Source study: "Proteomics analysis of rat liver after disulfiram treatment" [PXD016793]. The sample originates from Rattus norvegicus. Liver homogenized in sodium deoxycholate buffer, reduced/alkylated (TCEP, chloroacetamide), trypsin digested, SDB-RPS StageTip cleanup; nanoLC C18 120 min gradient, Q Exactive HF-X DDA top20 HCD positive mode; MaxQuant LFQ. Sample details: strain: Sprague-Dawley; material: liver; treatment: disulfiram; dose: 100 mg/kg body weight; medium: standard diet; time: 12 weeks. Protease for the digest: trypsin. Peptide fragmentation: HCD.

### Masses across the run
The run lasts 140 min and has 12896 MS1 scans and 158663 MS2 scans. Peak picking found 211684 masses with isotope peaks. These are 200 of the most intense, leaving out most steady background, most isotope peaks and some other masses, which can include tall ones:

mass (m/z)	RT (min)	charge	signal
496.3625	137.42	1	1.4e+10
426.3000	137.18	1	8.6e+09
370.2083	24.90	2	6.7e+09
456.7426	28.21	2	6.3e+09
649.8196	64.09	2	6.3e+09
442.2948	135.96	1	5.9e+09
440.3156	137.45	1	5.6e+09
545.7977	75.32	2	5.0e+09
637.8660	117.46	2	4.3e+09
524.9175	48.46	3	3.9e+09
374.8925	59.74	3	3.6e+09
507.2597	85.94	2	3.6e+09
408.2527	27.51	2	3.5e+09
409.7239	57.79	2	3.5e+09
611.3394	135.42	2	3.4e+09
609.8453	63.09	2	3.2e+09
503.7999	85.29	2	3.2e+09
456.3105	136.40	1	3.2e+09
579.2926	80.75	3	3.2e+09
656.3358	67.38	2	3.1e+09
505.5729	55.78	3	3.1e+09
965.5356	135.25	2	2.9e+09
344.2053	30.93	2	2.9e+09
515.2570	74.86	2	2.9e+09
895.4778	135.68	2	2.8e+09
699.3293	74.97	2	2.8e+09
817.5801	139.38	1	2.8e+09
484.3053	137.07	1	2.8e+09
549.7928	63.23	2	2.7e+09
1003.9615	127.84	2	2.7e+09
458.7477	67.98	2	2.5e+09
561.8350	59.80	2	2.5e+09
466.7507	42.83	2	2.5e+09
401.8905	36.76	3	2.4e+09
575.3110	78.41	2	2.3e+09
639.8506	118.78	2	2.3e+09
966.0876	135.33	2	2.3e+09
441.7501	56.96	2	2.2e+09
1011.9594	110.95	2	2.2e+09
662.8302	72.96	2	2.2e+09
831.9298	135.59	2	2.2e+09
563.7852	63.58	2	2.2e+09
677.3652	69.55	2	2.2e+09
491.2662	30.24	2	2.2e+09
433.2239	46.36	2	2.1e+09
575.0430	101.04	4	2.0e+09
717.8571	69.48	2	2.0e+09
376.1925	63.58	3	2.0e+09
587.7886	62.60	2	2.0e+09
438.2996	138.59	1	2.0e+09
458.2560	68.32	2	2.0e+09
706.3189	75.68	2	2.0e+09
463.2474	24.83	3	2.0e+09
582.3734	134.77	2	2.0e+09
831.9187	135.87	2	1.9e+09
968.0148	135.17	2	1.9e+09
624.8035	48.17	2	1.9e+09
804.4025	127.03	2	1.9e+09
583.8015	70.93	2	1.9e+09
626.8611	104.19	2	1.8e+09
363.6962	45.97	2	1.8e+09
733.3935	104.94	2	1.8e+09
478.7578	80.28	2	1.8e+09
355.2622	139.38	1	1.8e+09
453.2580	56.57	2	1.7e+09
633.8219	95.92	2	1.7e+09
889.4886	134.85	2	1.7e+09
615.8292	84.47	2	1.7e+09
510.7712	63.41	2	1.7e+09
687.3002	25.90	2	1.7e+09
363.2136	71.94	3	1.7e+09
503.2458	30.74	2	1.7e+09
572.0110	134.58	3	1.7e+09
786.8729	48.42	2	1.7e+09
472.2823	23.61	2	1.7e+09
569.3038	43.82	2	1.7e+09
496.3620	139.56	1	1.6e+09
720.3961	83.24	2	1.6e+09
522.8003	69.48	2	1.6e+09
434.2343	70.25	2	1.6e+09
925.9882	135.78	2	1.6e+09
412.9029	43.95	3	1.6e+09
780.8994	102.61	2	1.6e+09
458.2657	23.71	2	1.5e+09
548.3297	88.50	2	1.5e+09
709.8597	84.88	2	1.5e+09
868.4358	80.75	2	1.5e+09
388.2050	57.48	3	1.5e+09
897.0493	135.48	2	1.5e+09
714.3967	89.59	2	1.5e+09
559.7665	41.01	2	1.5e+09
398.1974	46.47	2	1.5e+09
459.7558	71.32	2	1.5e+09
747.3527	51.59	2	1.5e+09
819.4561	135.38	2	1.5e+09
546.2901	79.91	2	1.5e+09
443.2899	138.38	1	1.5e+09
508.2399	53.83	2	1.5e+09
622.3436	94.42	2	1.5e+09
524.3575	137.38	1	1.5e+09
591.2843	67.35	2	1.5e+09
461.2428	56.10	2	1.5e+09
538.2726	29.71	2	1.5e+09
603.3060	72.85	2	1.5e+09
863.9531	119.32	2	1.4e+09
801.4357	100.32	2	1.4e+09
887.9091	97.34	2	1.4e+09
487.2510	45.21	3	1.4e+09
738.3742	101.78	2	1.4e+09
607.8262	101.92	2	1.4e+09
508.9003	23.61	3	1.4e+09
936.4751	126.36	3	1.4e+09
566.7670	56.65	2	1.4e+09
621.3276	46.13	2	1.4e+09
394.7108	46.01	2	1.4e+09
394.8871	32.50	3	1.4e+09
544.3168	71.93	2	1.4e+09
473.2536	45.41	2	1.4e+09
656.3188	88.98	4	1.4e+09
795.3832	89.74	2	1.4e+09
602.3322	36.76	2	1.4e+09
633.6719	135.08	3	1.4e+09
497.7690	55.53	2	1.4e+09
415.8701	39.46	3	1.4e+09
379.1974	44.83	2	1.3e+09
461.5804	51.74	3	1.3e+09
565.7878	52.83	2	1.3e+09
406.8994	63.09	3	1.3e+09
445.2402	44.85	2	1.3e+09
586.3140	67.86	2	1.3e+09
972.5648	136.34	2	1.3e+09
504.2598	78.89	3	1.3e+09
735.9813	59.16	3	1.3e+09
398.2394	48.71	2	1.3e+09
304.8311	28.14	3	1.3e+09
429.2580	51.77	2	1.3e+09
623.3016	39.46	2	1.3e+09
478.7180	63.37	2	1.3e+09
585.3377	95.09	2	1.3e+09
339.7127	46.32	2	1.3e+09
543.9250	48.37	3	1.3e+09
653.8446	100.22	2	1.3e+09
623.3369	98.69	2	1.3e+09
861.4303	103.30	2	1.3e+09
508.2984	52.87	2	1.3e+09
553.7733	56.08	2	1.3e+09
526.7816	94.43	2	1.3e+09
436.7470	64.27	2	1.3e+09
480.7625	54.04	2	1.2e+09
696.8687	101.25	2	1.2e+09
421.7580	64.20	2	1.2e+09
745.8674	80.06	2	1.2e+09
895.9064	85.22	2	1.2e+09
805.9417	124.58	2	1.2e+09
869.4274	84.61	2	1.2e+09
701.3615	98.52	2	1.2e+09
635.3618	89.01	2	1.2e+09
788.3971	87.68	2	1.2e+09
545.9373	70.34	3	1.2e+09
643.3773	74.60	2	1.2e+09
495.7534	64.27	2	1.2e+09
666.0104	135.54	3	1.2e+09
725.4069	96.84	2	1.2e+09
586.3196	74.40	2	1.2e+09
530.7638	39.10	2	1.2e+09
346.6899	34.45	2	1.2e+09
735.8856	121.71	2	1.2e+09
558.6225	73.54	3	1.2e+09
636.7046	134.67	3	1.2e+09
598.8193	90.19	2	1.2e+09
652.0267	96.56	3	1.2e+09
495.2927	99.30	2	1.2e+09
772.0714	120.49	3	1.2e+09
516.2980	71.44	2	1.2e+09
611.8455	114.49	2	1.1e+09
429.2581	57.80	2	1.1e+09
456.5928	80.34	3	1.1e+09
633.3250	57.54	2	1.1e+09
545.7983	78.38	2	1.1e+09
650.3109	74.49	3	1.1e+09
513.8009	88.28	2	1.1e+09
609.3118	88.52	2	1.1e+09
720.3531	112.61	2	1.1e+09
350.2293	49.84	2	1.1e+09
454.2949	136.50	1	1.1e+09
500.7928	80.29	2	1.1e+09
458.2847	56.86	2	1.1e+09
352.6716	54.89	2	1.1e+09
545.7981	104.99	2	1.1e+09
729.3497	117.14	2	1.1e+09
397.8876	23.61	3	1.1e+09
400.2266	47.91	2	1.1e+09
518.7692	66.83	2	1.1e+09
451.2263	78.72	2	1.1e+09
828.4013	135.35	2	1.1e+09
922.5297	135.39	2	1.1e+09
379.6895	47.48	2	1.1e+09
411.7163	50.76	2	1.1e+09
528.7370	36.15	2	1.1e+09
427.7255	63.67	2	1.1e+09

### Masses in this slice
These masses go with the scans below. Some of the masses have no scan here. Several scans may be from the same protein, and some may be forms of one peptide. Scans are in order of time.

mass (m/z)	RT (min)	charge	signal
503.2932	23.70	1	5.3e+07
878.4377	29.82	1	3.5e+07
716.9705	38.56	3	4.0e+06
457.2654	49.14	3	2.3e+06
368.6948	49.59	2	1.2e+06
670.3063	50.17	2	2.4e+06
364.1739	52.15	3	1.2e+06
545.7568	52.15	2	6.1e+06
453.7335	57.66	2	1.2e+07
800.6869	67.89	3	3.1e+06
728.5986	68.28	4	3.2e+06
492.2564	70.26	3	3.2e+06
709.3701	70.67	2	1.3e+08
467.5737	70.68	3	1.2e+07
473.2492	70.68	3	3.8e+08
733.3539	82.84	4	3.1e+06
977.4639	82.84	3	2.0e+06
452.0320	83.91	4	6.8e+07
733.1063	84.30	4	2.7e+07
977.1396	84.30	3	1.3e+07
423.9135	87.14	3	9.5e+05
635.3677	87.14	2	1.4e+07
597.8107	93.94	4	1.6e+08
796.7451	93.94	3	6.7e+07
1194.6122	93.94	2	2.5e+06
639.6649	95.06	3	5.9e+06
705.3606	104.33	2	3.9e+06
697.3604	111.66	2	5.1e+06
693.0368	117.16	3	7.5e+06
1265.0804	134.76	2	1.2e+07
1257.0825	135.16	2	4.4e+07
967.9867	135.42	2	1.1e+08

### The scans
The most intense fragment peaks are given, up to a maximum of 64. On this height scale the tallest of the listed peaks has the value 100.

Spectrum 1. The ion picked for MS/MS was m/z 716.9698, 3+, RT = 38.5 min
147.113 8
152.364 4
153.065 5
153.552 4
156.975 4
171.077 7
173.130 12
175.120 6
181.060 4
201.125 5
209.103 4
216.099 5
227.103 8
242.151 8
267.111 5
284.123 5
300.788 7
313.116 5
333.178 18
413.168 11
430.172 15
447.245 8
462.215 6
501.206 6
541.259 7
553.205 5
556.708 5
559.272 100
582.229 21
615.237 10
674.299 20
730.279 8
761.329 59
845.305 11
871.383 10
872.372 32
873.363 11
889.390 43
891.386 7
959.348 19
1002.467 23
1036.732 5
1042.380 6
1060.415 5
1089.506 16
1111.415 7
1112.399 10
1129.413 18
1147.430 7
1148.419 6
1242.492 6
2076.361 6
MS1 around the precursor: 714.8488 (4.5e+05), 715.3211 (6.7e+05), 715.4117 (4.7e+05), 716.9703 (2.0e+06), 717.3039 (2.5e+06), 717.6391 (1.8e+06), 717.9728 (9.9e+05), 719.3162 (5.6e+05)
Assignments: {"147.113": "y1", "333.178": "y3", "462.215": "y4", "559.272": "y5", "674.299": "y6", "761.329": "y7", "889.390": "y8", "1002.467": "y9", "1089.506": "y10", "430.172": "b3", "501.206": "b4", "730.279": "b6", "845.305": "b7", "959.348": "b8", "1147.430": "b10", "541.259": "y5-H2O", "871.383": "y8-H2O", "1042.380": "b9-H2O", "1129.413": "b10-H2O", "1242.492": "b11-H2O", "173.130": "int SL-CO", "201.125": "int SL", "209.103": "int HA", "216.099": "int NT", "227.103": "int PE", "242.151": "int LQ", "267.111": "int EH", "284.123": "int PEG", "413.168": "int PEGE"}
Matches:
- YEHANDDNTSLQSDPEGEK 99%
From: Pyridoxal-dependent decarboxylase domain-containing protein 1 (Pdxdc1, A0A1W2Q6L1)

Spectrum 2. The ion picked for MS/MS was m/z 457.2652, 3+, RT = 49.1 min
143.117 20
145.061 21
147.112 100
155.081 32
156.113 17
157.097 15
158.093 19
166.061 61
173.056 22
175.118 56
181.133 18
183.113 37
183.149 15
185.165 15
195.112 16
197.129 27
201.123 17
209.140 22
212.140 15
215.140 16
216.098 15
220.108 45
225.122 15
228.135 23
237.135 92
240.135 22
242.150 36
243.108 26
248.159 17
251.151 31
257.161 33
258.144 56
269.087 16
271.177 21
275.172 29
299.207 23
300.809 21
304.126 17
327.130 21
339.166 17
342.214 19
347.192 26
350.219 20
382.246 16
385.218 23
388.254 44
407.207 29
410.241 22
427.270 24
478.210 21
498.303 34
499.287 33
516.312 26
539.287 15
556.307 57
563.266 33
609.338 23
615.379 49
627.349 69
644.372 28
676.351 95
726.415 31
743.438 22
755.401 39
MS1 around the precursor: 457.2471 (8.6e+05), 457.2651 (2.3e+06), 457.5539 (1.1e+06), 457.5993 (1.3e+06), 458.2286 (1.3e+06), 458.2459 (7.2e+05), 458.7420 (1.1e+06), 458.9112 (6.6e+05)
Assignments: {"147.112": "y1", "275.172": "y2", "388.254": "y3", "516.312": "y4", "615.379": "y5", "743.438": "y6", "299.207": "b3", "427.270": "b4", "556.307": "b5", "627.349": "b6", "755.401": "b7", "257.161": "y2-H2O", "258.144": "y2-NH3", "498.303": "y4-H2O", "499.287": "y4-NH3", "726.415": "y6-NH3", "410.241": "b4-NH3", "539.287": "b5-NH3", "609.338": "b6-H2O"}
Matches:
- KGIQEAQVQLQK 99%
From: Pyridoxal-dependent decarboxylase domain-containing protein 1 (Pdxdc1, A0A1W2Q6L1)

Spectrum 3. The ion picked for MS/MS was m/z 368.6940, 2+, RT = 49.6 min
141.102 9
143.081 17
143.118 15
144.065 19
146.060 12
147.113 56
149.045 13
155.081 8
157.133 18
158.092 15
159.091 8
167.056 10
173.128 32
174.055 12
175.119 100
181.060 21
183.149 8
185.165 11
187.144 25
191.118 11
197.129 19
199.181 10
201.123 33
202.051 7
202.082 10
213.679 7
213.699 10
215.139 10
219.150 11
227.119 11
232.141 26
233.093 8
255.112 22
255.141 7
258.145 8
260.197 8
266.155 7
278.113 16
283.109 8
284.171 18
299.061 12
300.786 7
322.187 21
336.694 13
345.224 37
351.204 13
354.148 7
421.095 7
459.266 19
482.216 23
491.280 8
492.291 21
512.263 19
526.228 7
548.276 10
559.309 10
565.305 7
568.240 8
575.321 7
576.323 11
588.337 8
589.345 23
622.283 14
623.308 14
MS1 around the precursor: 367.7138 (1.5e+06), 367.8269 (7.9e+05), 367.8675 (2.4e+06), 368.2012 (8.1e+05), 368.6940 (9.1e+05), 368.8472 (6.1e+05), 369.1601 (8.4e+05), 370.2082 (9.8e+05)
Assignments: no ion series assigned
Matches: none found

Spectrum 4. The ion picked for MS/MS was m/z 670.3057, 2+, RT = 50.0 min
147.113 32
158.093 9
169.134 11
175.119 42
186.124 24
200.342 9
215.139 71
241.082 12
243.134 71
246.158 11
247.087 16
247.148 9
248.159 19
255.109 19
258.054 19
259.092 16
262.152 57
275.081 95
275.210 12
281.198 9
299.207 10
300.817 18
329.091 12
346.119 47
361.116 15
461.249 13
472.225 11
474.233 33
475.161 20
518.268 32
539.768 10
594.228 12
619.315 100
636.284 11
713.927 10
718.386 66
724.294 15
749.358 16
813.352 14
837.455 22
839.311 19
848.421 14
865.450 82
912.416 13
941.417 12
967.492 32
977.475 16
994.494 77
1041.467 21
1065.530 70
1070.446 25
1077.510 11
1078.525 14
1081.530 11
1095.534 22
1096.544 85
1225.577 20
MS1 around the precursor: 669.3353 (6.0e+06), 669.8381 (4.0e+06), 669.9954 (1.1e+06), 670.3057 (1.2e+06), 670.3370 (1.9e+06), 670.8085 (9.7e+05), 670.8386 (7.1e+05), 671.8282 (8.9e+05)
Assignments: {"175.119": "y1", "246.158": "y2", "461.249": "y4", "518.268": "y5", "619.315": "y6", "718.386": "y7", "865.450": "y8", "994.494": "y9", "1065.530": "y10", "1225.577": "y11", "275.081": "b2", "346.119": "b3", "475.161": "b4", "158.093": "y1-NH3", "848.421": "y8-NH3", "977.475": "y9-NH3", "258.054": "b2-NH3", "329.091": "b3-NH3", "247.087": "a2", "361.116": "int C[Carbamidomethyl]AQ[Deamidated]"}
Matches:
- NC[Carbamidomethyl]AQ[Deamidated]FVTGSQAR 99%
From: ATP synthase peripheral stalk subunit d, mitochondrial (Atp5pd, P31399)

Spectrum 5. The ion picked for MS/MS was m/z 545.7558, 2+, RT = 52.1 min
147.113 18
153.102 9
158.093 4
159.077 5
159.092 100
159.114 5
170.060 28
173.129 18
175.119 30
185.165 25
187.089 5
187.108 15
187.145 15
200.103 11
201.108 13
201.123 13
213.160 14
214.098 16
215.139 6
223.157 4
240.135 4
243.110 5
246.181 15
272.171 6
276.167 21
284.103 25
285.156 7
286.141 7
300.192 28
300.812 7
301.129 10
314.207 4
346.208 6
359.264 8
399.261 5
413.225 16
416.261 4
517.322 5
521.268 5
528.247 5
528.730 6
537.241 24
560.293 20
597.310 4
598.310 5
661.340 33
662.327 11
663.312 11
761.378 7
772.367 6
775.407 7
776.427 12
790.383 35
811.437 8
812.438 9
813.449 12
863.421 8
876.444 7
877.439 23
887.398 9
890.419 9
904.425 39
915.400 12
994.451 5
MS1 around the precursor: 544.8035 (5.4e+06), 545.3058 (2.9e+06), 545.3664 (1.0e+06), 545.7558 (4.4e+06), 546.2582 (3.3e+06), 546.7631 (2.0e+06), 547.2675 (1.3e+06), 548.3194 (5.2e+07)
Assignments: {"175.119": "y1", "276.167": "y2", "413.225": "y3", "560.293": "y4", "661.340": "y5", "790.383": "y6", "904.425": "y7", "301.129": "b2", "158.093": "y1-NH3", "772.367": "y6-H2O", "887.398": "y7-NH3", "284.103": "b2-NH3", "537.241": "parent-NH3²⁺", "159.092": "immonium W"}
Matches:
- WNETFHTR 99%
From: ATP synthase peripheral stalk subunit d, mitochondrial (Atp5pd, P31399)

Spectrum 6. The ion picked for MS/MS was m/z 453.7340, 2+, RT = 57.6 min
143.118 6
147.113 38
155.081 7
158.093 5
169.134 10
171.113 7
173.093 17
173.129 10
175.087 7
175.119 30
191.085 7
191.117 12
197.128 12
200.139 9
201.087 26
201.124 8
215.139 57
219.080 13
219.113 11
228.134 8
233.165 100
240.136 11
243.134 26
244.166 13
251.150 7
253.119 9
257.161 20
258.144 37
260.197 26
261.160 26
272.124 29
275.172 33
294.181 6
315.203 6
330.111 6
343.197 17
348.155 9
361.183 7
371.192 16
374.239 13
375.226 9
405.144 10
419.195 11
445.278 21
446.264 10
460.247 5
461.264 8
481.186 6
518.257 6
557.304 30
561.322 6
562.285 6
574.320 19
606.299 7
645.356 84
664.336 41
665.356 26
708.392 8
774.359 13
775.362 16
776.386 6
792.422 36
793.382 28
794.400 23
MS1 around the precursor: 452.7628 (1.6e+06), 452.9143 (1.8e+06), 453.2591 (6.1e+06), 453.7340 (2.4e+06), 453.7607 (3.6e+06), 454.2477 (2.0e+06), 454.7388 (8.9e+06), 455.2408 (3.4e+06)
Assignments: {"147.113": "y1", "260.197": "y2", "375.226": "y3", "446.264": "y4", "664.336": "y6", "793.382": "y7", "243.134": "b2", "775.362": "y7-H2O", "215.139": "a2", "405.144": "int SMAD"}
Matches:
- IESMADLK 99%
From: Microsomal glutathione S-transferase 1 (Mgst1, A0A8I6ACC0)
Probably mixed in: LFAEAVQK, 2+, precursor 453.26. Ions: b2 261.160, y2 275.172, y3 374.239, y4 445.278, y5 574.320, y6 645.356

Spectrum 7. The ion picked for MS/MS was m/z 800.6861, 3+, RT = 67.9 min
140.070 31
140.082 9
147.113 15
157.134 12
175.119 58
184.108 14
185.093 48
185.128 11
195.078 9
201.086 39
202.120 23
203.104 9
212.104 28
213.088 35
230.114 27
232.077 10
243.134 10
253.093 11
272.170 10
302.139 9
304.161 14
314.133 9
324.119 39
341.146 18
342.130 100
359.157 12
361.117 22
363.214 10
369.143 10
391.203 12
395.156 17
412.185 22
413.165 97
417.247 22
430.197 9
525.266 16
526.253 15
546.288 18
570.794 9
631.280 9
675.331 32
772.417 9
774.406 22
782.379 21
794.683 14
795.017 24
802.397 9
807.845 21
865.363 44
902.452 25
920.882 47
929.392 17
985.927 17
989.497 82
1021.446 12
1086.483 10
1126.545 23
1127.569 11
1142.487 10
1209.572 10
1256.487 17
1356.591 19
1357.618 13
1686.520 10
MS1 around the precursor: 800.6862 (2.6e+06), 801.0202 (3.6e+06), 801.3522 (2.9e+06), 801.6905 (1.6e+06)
Assignments: {"175.119": "y1", "304.161": "y2", "417.247": "y3", "546.288": "y4", "675.331": "y5", "774.406": "y6", "902.452": "y7", "989.497": "y8", "1126.545": "y9", "1356.591": "y11", "807.845": "y13²⁺", "865.363": "y14²⁺", "929.392": "y15²⁺", "985.927": "y16²⁺", "1021.446": "y17²⁺", "230.114": "b2", "359.157": "b3", "430.197": "b4", "920.882": "y15-NH3²⁺", "212.104": "b2-H2O", "213.088": "b2-NH3", "341.146": "b3-H2O", "342.130": "b3-NH3", "412.185": "b4-H2O", "413.165": "b4-NH3", "525.266": "b5-H2O", "526.253": "b5-NH3", "1256.487": "b11-H2O", "202.120": "a2", "794.683": "parent-H2O³⁺", "795.017": "parent-NH3³⁺", "157.134": "int AL-CO", "185.128": "int AL", "201.086": "int EA", "243.134": "int EL", "253.093": "int DH"}
Matches:
- QTEALQDEEDDHSQVEELER 99%
From: Pyridoxal-dependent decarboxylase domain-containing protein 1 (Pdxdc1, A0A1W2Q6L1)

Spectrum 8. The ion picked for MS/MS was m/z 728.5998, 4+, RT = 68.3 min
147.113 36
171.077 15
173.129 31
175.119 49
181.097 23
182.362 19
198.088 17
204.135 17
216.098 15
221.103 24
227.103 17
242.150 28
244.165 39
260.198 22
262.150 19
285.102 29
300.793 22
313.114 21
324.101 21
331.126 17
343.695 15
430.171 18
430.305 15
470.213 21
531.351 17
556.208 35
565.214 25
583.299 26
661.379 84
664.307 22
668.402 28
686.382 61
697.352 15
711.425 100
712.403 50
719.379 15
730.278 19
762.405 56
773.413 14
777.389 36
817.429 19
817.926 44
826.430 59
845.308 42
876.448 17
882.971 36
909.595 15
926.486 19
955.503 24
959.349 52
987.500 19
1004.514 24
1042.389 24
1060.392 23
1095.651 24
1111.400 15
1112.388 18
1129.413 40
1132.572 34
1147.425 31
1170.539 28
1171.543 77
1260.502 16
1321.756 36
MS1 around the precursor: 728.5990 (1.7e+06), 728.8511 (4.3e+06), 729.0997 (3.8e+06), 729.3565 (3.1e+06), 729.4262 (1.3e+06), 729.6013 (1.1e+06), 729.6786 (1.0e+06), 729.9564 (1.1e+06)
Relative to scan 1, this peptide measures about 762.48 Da heavier. Recurring here: scan 1's b3, b6, b7, b8, b10 and y1. Shifted by that mass: scan 1's y3 to 1095.651 (y10 here), y5 to 1321.756 (y12 here).
Assignments: {"147.113": "y1", "260.198": "y2", "430.305": "y4", "531.351": "y5", "668.402": "y6", "909.595": "y8", "1095.651": "y10", "1321.756": "y12", "661.379": "y12²⁺", "762.405": "y14²⁺", "826.430": "y15²⁺", "882.971": "y16²⁺", "926.486": "y17²⁺", "430.171": "b3", "730.278": "b6", "845.308": "b7", "959.349": "b8", "1060.392": "b9", "1147.425": "b10", "1260.502": "b11", "817.429": "y15-H2O²⁺", "817.926": "y15-NH3²⁺", "1042.389": "b9-H2O", "1129.413": "b10-H2O", "565.214": "b10-H2O²⁺", "198.088": "int NT-H2O", "216.098": "int NT", "227.103": "int PE", "242.150": "int LQ", "313.114": "int DNT-H2O", "331.126": "int DNT"}
Matches:
- YEHANDDNTSLQSDPEGEKIHTGLLK 99%
From: Pyridoxal-dependent decarboxylase domain-containing protein 1 (Pdxdc1, A0A1W2Q6L1)

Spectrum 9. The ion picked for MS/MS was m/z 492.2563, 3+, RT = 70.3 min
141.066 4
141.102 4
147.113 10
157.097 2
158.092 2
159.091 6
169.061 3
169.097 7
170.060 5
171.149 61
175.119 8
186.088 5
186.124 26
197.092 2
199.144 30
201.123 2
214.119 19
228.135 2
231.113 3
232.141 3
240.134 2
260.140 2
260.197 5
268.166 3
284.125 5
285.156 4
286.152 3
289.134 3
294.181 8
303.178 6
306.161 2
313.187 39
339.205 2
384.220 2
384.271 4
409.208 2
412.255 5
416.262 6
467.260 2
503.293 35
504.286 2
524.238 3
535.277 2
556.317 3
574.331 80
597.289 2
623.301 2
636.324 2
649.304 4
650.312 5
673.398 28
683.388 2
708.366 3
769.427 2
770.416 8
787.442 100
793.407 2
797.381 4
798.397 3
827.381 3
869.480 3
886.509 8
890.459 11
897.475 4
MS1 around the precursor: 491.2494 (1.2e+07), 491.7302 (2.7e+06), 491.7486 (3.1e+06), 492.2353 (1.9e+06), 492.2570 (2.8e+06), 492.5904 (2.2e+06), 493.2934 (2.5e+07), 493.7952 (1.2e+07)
Assignments: {"147.113": "y1", "294.181": "y2", "409.208": "y3", "524.238": "y4", "623.301": "y5", "793.407": "y7", "890.459": "y8", "186.088": "b2", "285.156": "b3", "169.061": "b2-NH3", "467.260": "b9-H2O²⁺", "158.092": "a2"}
Matches:
- ANVDK[Carbamidomethyl]PGLVDDFK 35%
From: ATP synthase peripheral stalk subunit d, mitochondrial (Atp5pd, P31399), if the peptide is right

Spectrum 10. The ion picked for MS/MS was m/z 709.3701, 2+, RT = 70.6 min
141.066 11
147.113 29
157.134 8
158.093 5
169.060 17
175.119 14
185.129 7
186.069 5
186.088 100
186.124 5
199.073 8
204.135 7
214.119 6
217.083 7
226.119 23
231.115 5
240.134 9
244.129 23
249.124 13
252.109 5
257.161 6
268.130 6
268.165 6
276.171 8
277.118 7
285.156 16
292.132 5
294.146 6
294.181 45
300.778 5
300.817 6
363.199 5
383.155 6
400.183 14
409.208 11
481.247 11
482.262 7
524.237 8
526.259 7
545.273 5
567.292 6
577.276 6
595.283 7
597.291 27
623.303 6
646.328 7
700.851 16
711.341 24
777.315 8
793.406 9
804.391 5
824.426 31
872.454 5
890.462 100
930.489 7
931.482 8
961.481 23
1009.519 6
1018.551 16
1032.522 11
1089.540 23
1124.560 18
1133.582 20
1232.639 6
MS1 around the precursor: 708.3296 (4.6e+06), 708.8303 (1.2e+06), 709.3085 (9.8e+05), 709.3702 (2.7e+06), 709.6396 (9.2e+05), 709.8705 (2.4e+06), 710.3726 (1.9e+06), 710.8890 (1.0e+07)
Assignments: {"147.113": "y1", "294.181": "y2", "409.208": "y3", "524.237": "y4", "623.303": "y5", "793.406": "y7", "890.462": "y8", "1018.551": "y9", "1133.582": "y10", "567.292": "y10²⁺", "1232.639": "y11", "186.088": "b2", "285.156": "b3", "400.183": "b4", "1009.519": "b10", "1124.560": "b11", "276.171": "y2-H2O", "872.454": "y8-H2O", "169.060": "b2-NH3", "268.130": "b3-NH3", "383.155": "b4-NH3", "158.093": "a2", "257.161": "a3", "700.851": "parent-NH3²⁺", "186.124": "int NV-CO", "214.119": "int NV", "244.129": "int DK", "268.165": "int PGL", "482.262": "int PGLVD", "597.291": "int PGLVDD"}
Matches:
- ANVDKPGLVDDFK 99%
From: ATP synthase peripheral stalk subunit d, mitochondrial (Atp5pd, P31399)

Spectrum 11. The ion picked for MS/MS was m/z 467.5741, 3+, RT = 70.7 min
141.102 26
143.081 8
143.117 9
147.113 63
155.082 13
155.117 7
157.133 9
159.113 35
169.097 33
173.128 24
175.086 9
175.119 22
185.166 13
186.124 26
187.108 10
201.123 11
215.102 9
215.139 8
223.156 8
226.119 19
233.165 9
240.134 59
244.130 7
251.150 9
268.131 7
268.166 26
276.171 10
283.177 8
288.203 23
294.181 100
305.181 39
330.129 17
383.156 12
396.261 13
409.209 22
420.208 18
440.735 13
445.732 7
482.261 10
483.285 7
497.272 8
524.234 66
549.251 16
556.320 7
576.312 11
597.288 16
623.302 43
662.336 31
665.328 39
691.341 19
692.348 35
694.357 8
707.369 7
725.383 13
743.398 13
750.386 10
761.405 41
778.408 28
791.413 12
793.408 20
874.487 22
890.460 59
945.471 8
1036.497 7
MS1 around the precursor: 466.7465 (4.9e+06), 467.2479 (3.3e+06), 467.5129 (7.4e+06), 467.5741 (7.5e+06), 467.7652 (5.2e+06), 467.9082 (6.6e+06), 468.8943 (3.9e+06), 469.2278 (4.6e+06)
Against scan 10, the neutral mass is about 17.03 Da lighter. The peaks in common include that scan's y1, y2, y3, y4, y5, y7 and y8. Moved by the same mass: that scan's b3 to 268.131, b4 to 383.156.
Assignments: {"147.113": "y1", "294.181": "y2", "409.209": "y3", "524.234": "y4", "623.302": "y5", "793.408": "y7", "890.460": "y8", "445.732": "y8²⁺", "268.131": "b3", "383.156": "b4", "665.328": "b7", "778.408": "b8", "276.171": "y2-H2O", "240.134": "a3", "268.166": "int PGL", "283.177": "int KPG", "330.129": "int VDD", "396.261": "int KPGL", "482.261": "int PGLVD", "597.288": "int PGLVDD"}
Matches:
- AN[Ammonia-loss]VDKPGLVDDFK 70%
From: ATP synthase peripheral stalk subunit d, mitochondrial (Atp5pd, P31399), if the peptide is right

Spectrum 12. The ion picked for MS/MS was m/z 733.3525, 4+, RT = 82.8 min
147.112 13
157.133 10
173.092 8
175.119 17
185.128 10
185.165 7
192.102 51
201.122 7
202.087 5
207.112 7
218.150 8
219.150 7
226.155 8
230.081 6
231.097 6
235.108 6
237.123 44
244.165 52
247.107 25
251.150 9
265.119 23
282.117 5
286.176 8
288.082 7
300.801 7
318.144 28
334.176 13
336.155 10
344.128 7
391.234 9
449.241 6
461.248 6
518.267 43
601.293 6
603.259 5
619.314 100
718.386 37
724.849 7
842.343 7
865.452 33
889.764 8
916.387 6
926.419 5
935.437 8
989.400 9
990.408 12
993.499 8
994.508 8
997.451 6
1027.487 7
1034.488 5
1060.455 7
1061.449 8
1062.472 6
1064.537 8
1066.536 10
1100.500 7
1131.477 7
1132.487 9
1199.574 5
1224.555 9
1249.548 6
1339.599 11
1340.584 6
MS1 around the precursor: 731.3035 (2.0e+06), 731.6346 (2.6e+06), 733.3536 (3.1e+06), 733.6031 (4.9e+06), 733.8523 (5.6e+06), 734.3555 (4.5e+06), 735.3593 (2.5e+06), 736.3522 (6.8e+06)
Relative to scan 4, the neutral mass is about 1590.78 Da heavier. The peaks in common include that scan's y1, y4, y5, y6, y7 and y8.
Assignments: {"175.119": "y1", "461.248": "y4", "518.267": "y5", "619.314": "y6", "718.386": "y7", "865.452": "y8", "993.499": "y9", "1064.537": "y10", "1224.555": "y11", "1339.599": "y12", "1034.488": "y18²⁺", "265.119": "b2", "336.155": "b3", "449.241": "b4", "601.293": "y6-H2O", "247.107": "b2-H2O", "318.144": "b3-H2O", "237.123": "a2", "157.133": "int AL-CO", "173.092": "int TA", "185.128": "int AL", "201.122": "int VT", "286.176": "int TAL", "994.508": "y9 13C"}
Matches:
- YTALVDAEEKEDVKN[Deamidated]C[Carbamidomethyl]AQFVTGSQAR 90%
- YTALVDAEEKEDVKNC[Carbamidomethyl]AQ[Deamidated]FVTGSQAR 5%
These differ only in where the modification sits.
From: ATP synthase peripheral stalk subunit d, mitochondrial (Atp5pd, P31399)

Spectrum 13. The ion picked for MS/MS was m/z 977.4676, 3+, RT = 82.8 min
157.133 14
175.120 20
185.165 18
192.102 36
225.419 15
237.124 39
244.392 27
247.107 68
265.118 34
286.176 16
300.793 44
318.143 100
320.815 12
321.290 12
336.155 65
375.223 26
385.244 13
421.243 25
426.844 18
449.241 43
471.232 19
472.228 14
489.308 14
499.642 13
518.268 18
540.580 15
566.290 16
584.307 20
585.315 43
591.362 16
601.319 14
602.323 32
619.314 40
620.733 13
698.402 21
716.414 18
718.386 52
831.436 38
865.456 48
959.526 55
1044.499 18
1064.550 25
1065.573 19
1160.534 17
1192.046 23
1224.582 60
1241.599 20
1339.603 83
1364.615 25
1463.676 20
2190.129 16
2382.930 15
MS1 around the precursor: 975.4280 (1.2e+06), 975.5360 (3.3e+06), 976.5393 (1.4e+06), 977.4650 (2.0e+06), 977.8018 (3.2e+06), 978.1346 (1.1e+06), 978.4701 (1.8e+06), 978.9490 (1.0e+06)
Same neutral mass as scan 12, at another charge and at about the same time. Shared peaks include that scan's y1, y5, y6, y7, y8, y10, y11 and y12.
Assignments: {"175.120": "y1", "518.268": "y5", "619.314": "y6", "718.386": "y7", "865.456": "y8", "1064.550": "y10", "1224.582": "y11", "1339.603": "y12", "1192.046": "y21²⁺", "1241.599": "y22²⁺", "265.118": "b2", "336.155": "b3", "449.241": "b4", "1364.615": "b12", "1463.676": "b13", "247.107": "b2-H2O", "318.143": "b3-H2O", "237.124": "a2", "421.243": "a4", "286.176": "int TAL", "385.244": "int TALV"}
Matches:
- YTALVDAEEKEDVKN[Deamidated]C[Carbamidomethyl]AQFVTGSQAR 99%
From: ATP synthase peripheral stalk subunit d, mitochondrial (Atp5pd, P31399)

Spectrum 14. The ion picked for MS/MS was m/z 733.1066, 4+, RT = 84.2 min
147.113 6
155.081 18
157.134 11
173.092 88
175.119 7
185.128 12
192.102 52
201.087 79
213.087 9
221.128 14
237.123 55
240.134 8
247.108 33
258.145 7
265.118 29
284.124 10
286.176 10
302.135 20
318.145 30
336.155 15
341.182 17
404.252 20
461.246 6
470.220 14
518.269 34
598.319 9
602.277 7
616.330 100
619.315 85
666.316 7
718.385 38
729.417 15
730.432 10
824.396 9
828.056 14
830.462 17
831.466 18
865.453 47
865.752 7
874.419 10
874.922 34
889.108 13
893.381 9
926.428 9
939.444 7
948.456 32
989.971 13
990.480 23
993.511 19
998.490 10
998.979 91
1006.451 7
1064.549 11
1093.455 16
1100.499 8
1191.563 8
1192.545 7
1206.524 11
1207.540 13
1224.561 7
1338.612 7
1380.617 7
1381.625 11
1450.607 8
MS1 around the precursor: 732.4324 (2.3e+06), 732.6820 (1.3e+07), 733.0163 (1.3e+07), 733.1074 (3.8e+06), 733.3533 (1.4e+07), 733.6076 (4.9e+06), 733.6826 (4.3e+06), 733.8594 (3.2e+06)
Relative to scan 12, this peptide measures about 0.98 Da lighter. The peaks in common include that scan's y1, y4, y5, y6, y7, y8, y9 and y10. Moved by the same mass: scan 12's y12 to 1338.612.
Assignments: {"175.119": "y1", "461.246": "y4", "518.269": "y5", "619.315": "y6", "718.385": "y7", "865.453": "y8", "993.511": "y9", "1064.549": "y10", "1338.612": "y12", "1191.563": "y21²⁺", "889.108": "y24³⁺", "265.118": "b2", "336.155": "b3", "247.108": "b2-H2O", "318.145": "b3-H2O", "237.123": "a2", "240.134": "int VTG-H2O", "258.145": "int VTG", "286.176": "int TAL"}
Matches:
- YTALVDAEEKEDVKNC[Carbamidomethyl]AQFVTGSQAR 99%
From: ATP synthase peripheral stalk subunit d, mitochondrial (Atp5pd, P31399)

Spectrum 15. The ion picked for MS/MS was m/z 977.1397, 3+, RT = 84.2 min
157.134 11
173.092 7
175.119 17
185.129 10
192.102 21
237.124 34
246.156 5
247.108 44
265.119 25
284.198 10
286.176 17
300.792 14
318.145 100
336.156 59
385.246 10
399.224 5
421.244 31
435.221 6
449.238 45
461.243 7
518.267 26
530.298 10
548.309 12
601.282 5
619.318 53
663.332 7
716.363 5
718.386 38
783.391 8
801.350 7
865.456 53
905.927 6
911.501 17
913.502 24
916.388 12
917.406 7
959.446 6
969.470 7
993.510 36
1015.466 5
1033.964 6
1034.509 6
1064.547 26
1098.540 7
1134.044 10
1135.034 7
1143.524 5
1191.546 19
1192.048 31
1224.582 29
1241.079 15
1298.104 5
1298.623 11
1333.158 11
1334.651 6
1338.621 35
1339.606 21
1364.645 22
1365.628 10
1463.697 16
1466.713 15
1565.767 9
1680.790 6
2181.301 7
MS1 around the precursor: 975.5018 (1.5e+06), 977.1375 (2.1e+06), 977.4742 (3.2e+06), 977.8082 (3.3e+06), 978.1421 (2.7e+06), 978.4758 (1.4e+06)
Same neutral mass as scan 14, in a different charge state and at about the same time. Shared peaks include scan 14's y5, y6, y7, y8, y9, y10, y12 and y21²⁺.
Assignments: {"175.119": "y1", "246.156": "y2", "461.243": "y4", "518.267": "y5", "619.318": "y6", "718.386": "y7", "865.456": "y8", "993.510": "y9", "1064.547": "y10", "1224.582": "y11", "1338.621": "y12", "1466.713": "y13", "1565.767": "y14", "783.391": "y14²⁺", "1680.790": "y15", "969.470": "y17²⁺", "1098.540": "y19²⁺", "1134.044": "y20²⁺", "1191.546": "y21²⁺", "1241.079": "y22²⁺", "1333.158": "y24²⁺", "265.119": "b2", "336.156": "b3", "449.238": "b4", "548.309": "b5", "663.332": "b6", "1364.645": "b12", "1463.697": "b13", "247.108": "b2-H2O", "318.145": "b3-H2O", "530.298": "b5-H2O", "716.363": "b7-H2O", "237.124": "a2", "421.244": "a4", "157.134": "int AL-CO", "173.092": "int TA", "185.129": "int AL", "284.198": "int ALV", "286.176": "int TAL", "385.246": "int TALV", "399.224": "int ALVD", "1192.048": "y21²⁺ 13C"}
Matches:
- YTALVDAEEKEDVKNC[Carbamidomethyl]AQFVTGSQAR 99%
From: ATP synthase peripheral stalk subunit d, mitochondrial (Atp5pd, P31399)

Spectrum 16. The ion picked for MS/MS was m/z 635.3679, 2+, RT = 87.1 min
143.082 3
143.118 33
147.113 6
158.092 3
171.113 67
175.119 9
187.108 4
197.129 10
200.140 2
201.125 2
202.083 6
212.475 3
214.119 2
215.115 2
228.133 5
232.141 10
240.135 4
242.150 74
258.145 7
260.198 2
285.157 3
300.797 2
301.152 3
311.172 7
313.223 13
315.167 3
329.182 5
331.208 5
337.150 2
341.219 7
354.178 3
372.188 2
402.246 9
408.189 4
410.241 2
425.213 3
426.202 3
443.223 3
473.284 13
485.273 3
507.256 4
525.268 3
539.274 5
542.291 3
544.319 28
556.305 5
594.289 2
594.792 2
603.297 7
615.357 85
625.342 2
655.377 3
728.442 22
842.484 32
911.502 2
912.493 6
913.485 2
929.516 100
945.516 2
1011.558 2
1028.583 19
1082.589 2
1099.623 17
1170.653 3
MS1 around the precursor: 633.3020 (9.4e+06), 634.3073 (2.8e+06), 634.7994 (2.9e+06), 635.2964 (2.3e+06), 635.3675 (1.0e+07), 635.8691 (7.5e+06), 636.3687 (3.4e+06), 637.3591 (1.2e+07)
Assignments: {"175.119": "y1", "232.141": "y2", "331.208": "y3", "402.246": "y4", "473.284": "y5", "544.319": "y6", "615.357": "y7", "728.442": "y8", "842.484": "y9", "929.516": "y10", "1028.583": "y11", "1099.623": "y12", "1170.653": "y13", "171.113": "b2", "242.150": "b3", "341.219": "b4", "542.291": "b6", "655.377": "b7", "158.092": "y1-NH3", "215.115": "y2-NH3", "911.502": "y10-H2O", "912.493": "y10-NH3", "1011.558": "y11-NH3", "1082.589": "y12-NH3", "410.241": "b5-H2O", "525.268": "b6-NH3", "143.118": "a2", "313.223": "a4", "143.082": "int AA", "187.108": "int VS", "200.140": "int NI-CO", "202.083": "int SN", "214.119": "int AAA", "228.133": "int NI", "240.135": "int AVS-H2O", "258.145": "int AVS", "285.157": "int AAAA", "301.152": "int VSN", "315.167": "int SNI", "329.182": "int AAVS", "372.188": "int AVSN"}
Matches:
- VAAVSNIAAAAVGR 99%
From: Pyridoxal-dependent decarboxylase domain-containing protein 1 (Pdxdc1, A0A1W2Q6L1)

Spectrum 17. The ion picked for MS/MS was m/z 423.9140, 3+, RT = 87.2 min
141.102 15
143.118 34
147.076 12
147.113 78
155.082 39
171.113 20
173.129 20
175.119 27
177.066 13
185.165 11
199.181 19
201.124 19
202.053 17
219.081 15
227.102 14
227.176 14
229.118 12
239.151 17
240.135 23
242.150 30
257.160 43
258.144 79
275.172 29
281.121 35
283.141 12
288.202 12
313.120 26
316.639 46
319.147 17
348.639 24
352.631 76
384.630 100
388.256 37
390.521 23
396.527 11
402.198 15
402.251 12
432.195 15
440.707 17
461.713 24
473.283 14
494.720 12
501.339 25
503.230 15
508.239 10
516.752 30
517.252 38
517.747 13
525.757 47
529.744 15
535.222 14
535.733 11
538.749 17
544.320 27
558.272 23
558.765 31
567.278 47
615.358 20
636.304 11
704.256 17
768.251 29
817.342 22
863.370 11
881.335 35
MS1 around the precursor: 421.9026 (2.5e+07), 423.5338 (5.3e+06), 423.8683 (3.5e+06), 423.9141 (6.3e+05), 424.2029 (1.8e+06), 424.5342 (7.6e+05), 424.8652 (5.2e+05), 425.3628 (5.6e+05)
Same neutral mass as scan 16, at another charge and at about the same time. Recurring here: that scan's b2, b3, y1, y4, y5, y6 and y7.
Assignments: {"175.119": "y1", "402.251": "y4", "473.283": "y5", "544.320": "y6", "615.358": "y7", "171.113": "b2", "242.150": "b3", "143.118": "a2"}
Matches:
- VAAVSNIAAAAVGR 90%
From: Pyridoxal-dependent decarboxylase domain-containing protein 1 (Pdxdc1, A0A1W2Q6L1)

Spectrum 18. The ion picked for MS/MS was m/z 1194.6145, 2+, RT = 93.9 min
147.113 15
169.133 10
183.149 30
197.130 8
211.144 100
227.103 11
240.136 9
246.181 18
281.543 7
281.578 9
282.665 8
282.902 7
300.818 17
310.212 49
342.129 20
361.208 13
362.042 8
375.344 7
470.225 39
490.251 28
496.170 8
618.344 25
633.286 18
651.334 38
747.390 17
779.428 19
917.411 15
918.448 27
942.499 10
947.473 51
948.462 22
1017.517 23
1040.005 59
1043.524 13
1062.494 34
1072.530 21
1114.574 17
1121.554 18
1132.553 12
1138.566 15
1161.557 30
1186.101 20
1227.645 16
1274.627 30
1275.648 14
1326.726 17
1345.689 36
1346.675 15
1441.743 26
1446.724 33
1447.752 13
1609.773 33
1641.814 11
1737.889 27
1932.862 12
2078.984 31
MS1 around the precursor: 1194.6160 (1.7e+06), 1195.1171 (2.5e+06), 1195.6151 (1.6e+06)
Assignments: {"147.113": "y1", "246.181": "y2", "361.208": "y3", "490.251": "y4", "618.344": "y5", "747.390": "y6", "947.473": "y8", "1062.494": "y9", "1161.557": "y10", "1274.627": "y11", "1345.689": "y12", "1446.724": "y13", "1609.773": "y14", "1737.889": "y15", "2078.984": "y18", "1040.005": "y18²⁺", "211.144": "b2", "310.212": "b3", "651.334": "b6", "779.428": "b7", "942.499": "b8", "1043.524": "b9", "1114.574": "b10", "1227.645": "b11", "1326.726": "b12", "1441.743": "b13", "1641.814": "b15", "1121.554": "b20²⁺", "918.448": "y16-NH3²⁺", "183.149": "a2", "1186.101": "parent-NH3²⁺", "169.133": "int PV-CO", "197.130": "int PV", "227.103": "int PE", "342.129": "int PED", "470.225": "int PEDK", "633.286": "int PEDKY"}
Matches:
- IPVPEDKYTALVDAEEKEDVK 99%
From: ATP synthase peripheral stalk subunit d, mitochondrial (Atp5pd, P31399)

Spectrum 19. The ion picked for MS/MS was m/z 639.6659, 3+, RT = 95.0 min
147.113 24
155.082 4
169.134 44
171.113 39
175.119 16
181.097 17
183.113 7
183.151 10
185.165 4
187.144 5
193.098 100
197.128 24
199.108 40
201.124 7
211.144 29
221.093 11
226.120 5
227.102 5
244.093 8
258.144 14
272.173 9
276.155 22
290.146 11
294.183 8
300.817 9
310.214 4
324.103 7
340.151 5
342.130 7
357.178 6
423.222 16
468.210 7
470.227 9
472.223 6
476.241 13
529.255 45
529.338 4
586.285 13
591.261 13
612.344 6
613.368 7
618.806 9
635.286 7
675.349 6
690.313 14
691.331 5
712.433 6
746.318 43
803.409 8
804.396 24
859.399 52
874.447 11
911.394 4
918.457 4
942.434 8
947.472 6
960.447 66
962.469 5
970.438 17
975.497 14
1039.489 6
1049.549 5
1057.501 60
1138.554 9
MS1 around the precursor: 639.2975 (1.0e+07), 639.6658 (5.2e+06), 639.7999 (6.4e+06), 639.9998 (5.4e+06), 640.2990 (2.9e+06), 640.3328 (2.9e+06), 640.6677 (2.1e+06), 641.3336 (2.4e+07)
Against scan 18, this peptide measures about 471.24 Da lighter. Shared peaks include that scan's b2, b3 and y1. Shifted by that mass: that scan's y6 to 276.155 (y2 here), y8 to 476.241 (y4 here), y9 to 591.261 (y5 here), y12 to 874.447 (y8 here), y13 to 975.497 (y9 here).
Assignments: {"147.113": "y1", "276.155": "y2", "476.241": "y4", "591.261": "y5", "803.409": "y7", "874.447": "y8", "975.497": "y9", "1138.554": "y10", "804.396": "y14²⁺", "211.144": "b2", "310.214": "b3", "258.144": "y2-H2O", "183.151": "a2"}
Matches:
- IPVPEDKYTALVDAEEK 99%
From: ATP synthase peripheral stalk subunit d, mitochondrial (Atp5pd, P31399)
Probably mixed in: GYPTIC[Carbamidomethyl]YFEK, 2+, precursor 639.30. Ions: b2 221.093, y3 423.222, y4 586.285, y5 746.318, y6 859.399, y7 960.447, y8 1057.501

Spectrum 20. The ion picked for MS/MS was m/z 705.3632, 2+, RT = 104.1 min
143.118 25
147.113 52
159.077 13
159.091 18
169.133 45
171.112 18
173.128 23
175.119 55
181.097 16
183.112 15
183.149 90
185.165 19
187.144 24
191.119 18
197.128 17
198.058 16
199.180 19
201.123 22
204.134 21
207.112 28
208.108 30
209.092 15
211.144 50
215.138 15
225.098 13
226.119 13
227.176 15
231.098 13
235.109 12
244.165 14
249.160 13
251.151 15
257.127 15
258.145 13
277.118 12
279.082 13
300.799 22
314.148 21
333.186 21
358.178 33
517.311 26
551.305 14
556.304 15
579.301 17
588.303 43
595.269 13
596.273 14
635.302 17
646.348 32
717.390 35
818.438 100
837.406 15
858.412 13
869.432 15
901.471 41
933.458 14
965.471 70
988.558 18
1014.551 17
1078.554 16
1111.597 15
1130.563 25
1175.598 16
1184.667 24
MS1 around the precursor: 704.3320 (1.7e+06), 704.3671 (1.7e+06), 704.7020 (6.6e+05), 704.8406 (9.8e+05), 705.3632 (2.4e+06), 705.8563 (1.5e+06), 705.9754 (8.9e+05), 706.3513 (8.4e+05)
Assignments: {"175.119": "y1", "333.186": "y3", "517.311": "y5", "646.348": "y6", "717.390": "y7", "818.438": "y8", "965.471": "y9", "1078.554": "y10", "1175.598": "y11", "588.303": "y11²⁺", "235.109": "b2", "901.471": "y9-CH4SO", "1014.551": "y10-CH4SO", "556.304": "y11-CH4SO²⁺", "579.301": "y11-H2O²⁺", "314.148": "b3-H2O", "207.112": "a2", "358.178": "int PLM[Oxidation]"}
Matches:
- FSPLM[Oxidation]TAEALGTR 90%
From: Pyridoxal-dependent decarboxylase domain-containing protein 1 (Pdxdc1, A0A1W2Q6L1)

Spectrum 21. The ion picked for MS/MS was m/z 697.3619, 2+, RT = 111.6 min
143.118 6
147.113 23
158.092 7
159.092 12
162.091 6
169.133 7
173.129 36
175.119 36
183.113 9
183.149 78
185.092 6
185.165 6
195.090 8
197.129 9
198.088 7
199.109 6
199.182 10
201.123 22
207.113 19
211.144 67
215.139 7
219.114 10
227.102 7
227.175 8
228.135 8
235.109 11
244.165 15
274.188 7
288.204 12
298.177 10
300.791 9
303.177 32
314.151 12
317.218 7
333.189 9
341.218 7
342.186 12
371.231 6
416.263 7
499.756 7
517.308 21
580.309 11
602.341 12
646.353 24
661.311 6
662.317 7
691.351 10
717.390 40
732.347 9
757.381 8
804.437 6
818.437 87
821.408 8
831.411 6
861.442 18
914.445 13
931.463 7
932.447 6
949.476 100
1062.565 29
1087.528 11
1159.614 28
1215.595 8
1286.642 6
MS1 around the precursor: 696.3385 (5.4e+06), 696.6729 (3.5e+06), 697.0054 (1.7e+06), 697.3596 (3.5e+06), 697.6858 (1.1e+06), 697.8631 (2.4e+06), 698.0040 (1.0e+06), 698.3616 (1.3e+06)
Relative to scan 20, this peptide measures about 16.00 Da lighter. Recurring here: scan 20's b2, y1, y3, y5, y6, y7 and y8. Shifted by that mass, divided by the ion's charge: that scan's y9 to 949.476, y10 to 1062.565, y11 to 1159.614, y11²⁺ to 580.309.
Assignments: {"175.119": "y1", "333.189": "y3", "517.308": "y5", "646.353": "y6", "717.390": "y7", "818.437": "y8", "949.476": "y9", "1062.565": "y10", "1159.614": "y11", "580.309": "y11²⁺", "235.109": "b2", "158.092": "y1-NH3", "931.463": "y9-H2O", "932.447": "y9-NH3", "314.151": "b3-H2O", "207.113": "a2", "183.149": "int PL-CO", "185.092": "int SP", "211.144": "int PL", "298.177": "int SPL", "342.186": "int PLM"}
Matches:
- FSPLMTAEALGTR 99%
From: Pyridoxal-dependent decarboxylase domain-containing protein 1 (Pdxdc1, A0A1W2Q6L1)

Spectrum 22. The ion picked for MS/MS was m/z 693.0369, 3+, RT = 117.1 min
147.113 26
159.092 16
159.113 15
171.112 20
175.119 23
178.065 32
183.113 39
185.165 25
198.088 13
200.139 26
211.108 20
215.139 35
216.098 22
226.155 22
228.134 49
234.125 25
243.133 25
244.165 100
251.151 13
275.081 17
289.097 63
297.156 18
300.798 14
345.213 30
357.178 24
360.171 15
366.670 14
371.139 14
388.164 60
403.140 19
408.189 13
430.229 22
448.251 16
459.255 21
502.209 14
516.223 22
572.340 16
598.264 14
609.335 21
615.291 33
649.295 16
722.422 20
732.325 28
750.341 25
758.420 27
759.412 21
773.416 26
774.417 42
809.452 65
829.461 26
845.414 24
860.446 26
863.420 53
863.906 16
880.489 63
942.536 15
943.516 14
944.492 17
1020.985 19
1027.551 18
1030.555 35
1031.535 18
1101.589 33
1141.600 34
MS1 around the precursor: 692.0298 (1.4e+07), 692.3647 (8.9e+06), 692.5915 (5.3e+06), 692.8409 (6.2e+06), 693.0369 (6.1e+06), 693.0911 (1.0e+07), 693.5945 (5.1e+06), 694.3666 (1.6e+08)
Assignments: {"147.113": "y1", "430.229": "y4", "860.446": "y8", "1030.555": "y10", "1101.589": "y11", "649.295": "b6", "750.341": "b7", "863.420": "b8", "609.335": "b12²⁺", "732.325": "b7-H2O", "366.670": "b7-H2O²⁺", "845.414": "b8-H2O"}
Matches:
- HDDPALTLIAGLTSNKPADK 90%
From: Pyridoxal-dependent decarboxylase domain-containing protein 1 (Pdxdc1, A0A1W2Q6L1)

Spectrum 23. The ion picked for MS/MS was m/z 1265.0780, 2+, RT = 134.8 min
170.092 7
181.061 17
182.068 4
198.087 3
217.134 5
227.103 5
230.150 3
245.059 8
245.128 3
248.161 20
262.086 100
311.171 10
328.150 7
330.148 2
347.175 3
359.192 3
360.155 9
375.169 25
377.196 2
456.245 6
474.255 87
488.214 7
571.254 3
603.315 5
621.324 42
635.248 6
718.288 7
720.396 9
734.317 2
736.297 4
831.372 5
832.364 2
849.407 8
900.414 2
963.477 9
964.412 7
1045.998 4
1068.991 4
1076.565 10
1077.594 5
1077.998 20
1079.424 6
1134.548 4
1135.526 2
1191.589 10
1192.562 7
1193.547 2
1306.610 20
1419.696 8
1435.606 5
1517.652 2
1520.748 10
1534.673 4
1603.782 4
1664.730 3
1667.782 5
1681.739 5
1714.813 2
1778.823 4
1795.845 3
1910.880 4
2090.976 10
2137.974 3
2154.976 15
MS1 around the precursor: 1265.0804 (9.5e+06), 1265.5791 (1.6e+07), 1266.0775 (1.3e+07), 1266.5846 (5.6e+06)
Assignments: {"248.161": "y2", "474.255": "y4", "621.324": "y5", "720.396": "y6", "963.477": "y8", "1076.565": "y9", "1191.589": "y10", "1306.610": "y11", "1419.696": "y12", "1520.748": "y13", "1667.782": "y14", "1795.845": "y15", "1910.880": "y16", "2154.976": "y18", "1077.998": "y18²⁺", "1134.548": "y19²⁺", "262.086": "b2", "375.169": "b3", "734.317": "b6", "230.150": "y2-H2O", "359.192": "y3-H2O", "456.245": "y4-H2O", "603.315": "y5-H2O", "1603.782": "y14-CH4SO", "1778.823": "y15-NH3", "2137.974": "y18-NH3", "1045.998": "y18-CH4SO²⁺", "1068.991": "y18-H2O²⁺", "198.087": "b2-CH4SO", "245.059": "b2-NH3", "311.171": "b3-CH4SO", "347.175": "a3", "217.134": "int PF-CO", "227.103": "int PE", "245.128": "int PF", "328.150": "int PET", "360.155": "int PFD", "488.214": "int PFDQ", "635.248": "int PFDQM[Oxidation]", "736.297": "int PFDQM[Oxidation]T"}
Matches:
- NM[Oxidation]IPFDQM[Oxidation]TIDDLNEVFPETK 99%
From: ATP synthase peripheral stalk subunit d, mitochondrial (Atp5pd, P31399)

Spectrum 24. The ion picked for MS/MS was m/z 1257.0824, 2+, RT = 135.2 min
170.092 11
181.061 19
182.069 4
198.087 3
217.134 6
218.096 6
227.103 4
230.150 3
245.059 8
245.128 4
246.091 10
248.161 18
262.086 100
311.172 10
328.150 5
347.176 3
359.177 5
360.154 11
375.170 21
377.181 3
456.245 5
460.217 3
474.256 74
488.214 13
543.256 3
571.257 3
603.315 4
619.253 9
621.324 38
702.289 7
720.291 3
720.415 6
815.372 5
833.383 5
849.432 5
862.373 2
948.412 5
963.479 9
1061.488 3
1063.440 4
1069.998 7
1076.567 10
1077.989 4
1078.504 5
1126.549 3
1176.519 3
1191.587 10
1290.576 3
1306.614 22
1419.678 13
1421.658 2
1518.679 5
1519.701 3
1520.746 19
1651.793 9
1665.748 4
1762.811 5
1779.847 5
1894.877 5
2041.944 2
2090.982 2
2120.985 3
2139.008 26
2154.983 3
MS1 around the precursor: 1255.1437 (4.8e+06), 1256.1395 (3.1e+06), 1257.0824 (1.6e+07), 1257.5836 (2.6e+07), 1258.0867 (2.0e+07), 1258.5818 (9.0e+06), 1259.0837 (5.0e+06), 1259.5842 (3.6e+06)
Compared with scan 23, the neutral mass is about 15.99 Da lighter. Recurring here: scan 23's y2, y4, y5, y8, y9, y10, y11 and y13. Moved by the same mass, divided by the ion's charge: that scan's y14 to 1651.793, y15 to 1779.847, y16 to 1894.877, y18 to 2139.008, y18²⁺ to 1069.998.
Assignments: {"248.161": "y2", "474.256": "y4", "621.324": "y5", "849.432": "y7", "963.479": "y8", "1076.567": "y9", "1191.587": "y10", "1306.614": "y11", "1520.746": "y13", "1651.793": "y14", "1779.847": "y15", "1894.877": "y16", "2041.944": "y17", "2139.008": "y18", "1069.998": "y18²⁺", "1126.549": "y19²⁺", "262.086": "b2", "375.170": "b3", "862.373": "b7", "230.150": "y2-H2O", "456.245": "y4-H2O", "603.315": "y5-H2O", "1762.811": "y15-NH3", "2120.985": "y18-H2O", "1061.488": "y18-NH3²⁺", "198.087": "b2-CH4SO", "245.059": "b2-NH3", "311.172": "b3-CH4SO", "347.176": "a3", "217.134": "int PF-CO", "227.103": "int PE", "245.128": "int PF", "328.150": "int PET", "360.154": "int PFD", "488.214": "int PFDQ", "619.253": "int PFDQM"}
Matches:
- NM[Oxidation]IPFDQMTIDDLNEVFPETK 99%
From: ATP synthase peripheral stalk subunit d, mitochondrial (Atp5pd, P31399)

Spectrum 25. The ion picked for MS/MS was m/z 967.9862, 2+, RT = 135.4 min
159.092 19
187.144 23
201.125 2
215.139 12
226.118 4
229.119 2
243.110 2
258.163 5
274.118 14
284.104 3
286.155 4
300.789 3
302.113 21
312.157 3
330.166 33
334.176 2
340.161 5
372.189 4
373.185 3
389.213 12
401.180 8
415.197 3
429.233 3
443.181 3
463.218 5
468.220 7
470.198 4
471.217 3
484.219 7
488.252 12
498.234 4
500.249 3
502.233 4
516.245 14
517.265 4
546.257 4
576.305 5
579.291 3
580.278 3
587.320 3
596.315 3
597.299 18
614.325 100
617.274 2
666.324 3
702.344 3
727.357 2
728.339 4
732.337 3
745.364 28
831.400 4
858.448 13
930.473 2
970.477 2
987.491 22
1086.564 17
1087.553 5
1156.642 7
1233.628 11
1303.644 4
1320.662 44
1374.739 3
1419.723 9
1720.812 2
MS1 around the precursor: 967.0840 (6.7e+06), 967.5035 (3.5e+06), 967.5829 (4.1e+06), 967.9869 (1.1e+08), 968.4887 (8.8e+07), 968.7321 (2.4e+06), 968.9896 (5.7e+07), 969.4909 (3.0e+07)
Assignments: {"389.213": "y3", "614.325": "y5", "745.364": "y6", "858.448": "y7", "987.491": "y8", "1086.564": "y9", "1233.628": "y10", "1320.662": "y11", "1419.723": "y12", "215.139": "b2", "330.166": "b3", "516.245": "b4", "702.344": "b6", "372.189": "y3-NH3", "500.249": "y4-NH3", "728.339": "y6-NH3", "312.157": "b3-H2O", "498.234": "b4-H2O", "597.299": "b5-H2O", "831.400": "b7-H2O", "930.473": "b8-H2O", "1303.644": "b11-H2O", "187.144": "a2", "488.252": "a4", "201.125": "int ID-CO", "226.118": "int PQ", "229.119": "int ID", "243.110": "int QN", "274.118": "int DW-CO", "286.155": "int WV", "302.113": "int DW", "334.176": "int VSF", "340.161": "int PQN", "373.185": "int WVS", "401.180": "int DWV", "415.197": "int IDW", "463.218": "int SFVE", "468.220": "int PQNQ", "159.092": "immonium W"}
Matches:
- TIDWVSFVEIMPQNQK 99%
From: ATP synthase peripheral stalk subunit d, mitochondrial (Atp5pd, P31399)

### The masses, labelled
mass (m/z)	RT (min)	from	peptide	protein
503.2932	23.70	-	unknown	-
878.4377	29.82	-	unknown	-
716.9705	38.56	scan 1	YEHANDDNTSLQSDPEGEK	Pdxdc1
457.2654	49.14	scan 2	KGIQEAQVQLQK	Pdxdc1
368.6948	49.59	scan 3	unknown	-
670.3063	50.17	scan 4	NC[Carbamidomethyl]AQ[Deamidated]FVTGSQAR	Atp5pd
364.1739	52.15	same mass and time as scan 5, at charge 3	WNETFHTR	Atp5pd
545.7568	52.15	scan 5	WNETFHTR	Atp5pd
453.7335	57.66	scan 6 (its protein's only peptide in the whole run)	IESMADLK	Mgst1 (rests on one peptide)
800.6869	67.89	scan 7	QTEALQDEEDDHSQVEELER	Pdxdc1
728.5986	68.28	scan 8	YEHANDDNTSLQSDPEGEKIHTGLLK	Pdxdc1
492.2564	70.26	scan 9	ANVDK[Carbamidomethyl]PGLVDDFK (only a guess)	Atp5pd, if the peptide is right
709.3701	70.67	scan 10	ANVDKPGLVDDFK	Atp5pd
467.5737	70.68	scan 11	AN[Ammonia-loss]VDKPGLVDDFK (uncertain)	Atp5pd, if the peptide is right
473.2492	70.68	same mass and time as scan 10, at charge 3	ANVDKPGLVDDFK	Atp5pd
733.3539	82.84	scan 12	YTALVDAEEKEDVKN[Deamidated]C[Carbamidomethyl]AQFVTGSQAR (site uncertain)	Atp5pd
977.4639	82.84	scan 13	YTALVDAEEKEDVKN[Deamidated]C[Carbamidomethyl]AQFVTGSQAR	Atp5pd
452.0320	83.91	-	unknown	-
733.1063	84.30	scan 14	YTALVDAEEKEDVKNC[Carbamidomethyl]AQFVTGSQAR	Atp5pd
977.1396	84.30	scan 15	YTALVDAEEKEDVKNC[Carbamidomethyl]AQFVTGSQAR	Atp5pd
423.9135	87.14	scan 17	VAAVSNIAAAAVGR	Pdxdc1
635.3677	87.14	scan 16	VAAVSNIAAAAVGR	Pdxdc1
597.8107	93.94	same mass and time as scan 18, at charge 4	IPVPEDKYTALVDAEEKEDVK	Atp5pd
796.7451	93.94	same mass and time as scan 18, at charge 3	IPVPEDKYTALVDAEEKEDVK	Atp5pd
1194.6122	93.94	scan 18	IPVPEDKYTALVDAEEKEDVK	Atp5pd
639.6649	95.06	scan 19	IPVPEDKYTALVDAEEK	Atp5pd
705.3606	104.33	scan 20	FSPLM[Oxidation]TAEALGTR	Pdxdc1
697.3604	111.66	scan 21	FSPLMTAEALGTR	Pdxdc1
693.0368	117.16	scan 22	HDDPALTLIAGLTSNKPADK	Pdxdc1
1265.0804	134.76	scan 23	NM[Oxidation]IPFDQM[Oxidation]TIDDLNEVFPETK	Atp5pd
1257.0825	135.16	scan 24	NM[Oxidation]IPFDQMTIDDLNEVFPETK	Atp5pd
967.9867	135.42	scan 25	TIDWVSFVEIMPQNQK	Atp5pd

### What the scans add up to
- Scans 1, 2, 7, 8, 16, 17, 20, 21 and 22: 7 peptides of Pyridoxal-dependent decarboxylase domain-containing protein 1 (Pdxdc1, A0A1W2Q6L1). These scans cover residues 353-372, 444-457, 496-508, 562-587, 652-663 and 799-818 of its 820 residues.
- Scans 4, 5, 10, 12, 13, 14, 15, 18, 19, 23, 24 and 25: 8 peptides of ATP synthase peripheral stalk subunit d, mitochondrial (Atp5pd, P31399). These scans cover residues 10-25, 34-41, 59-71, 79-111 and 124-144 of its 161 residues. Scans 9 and 11 may belong here too.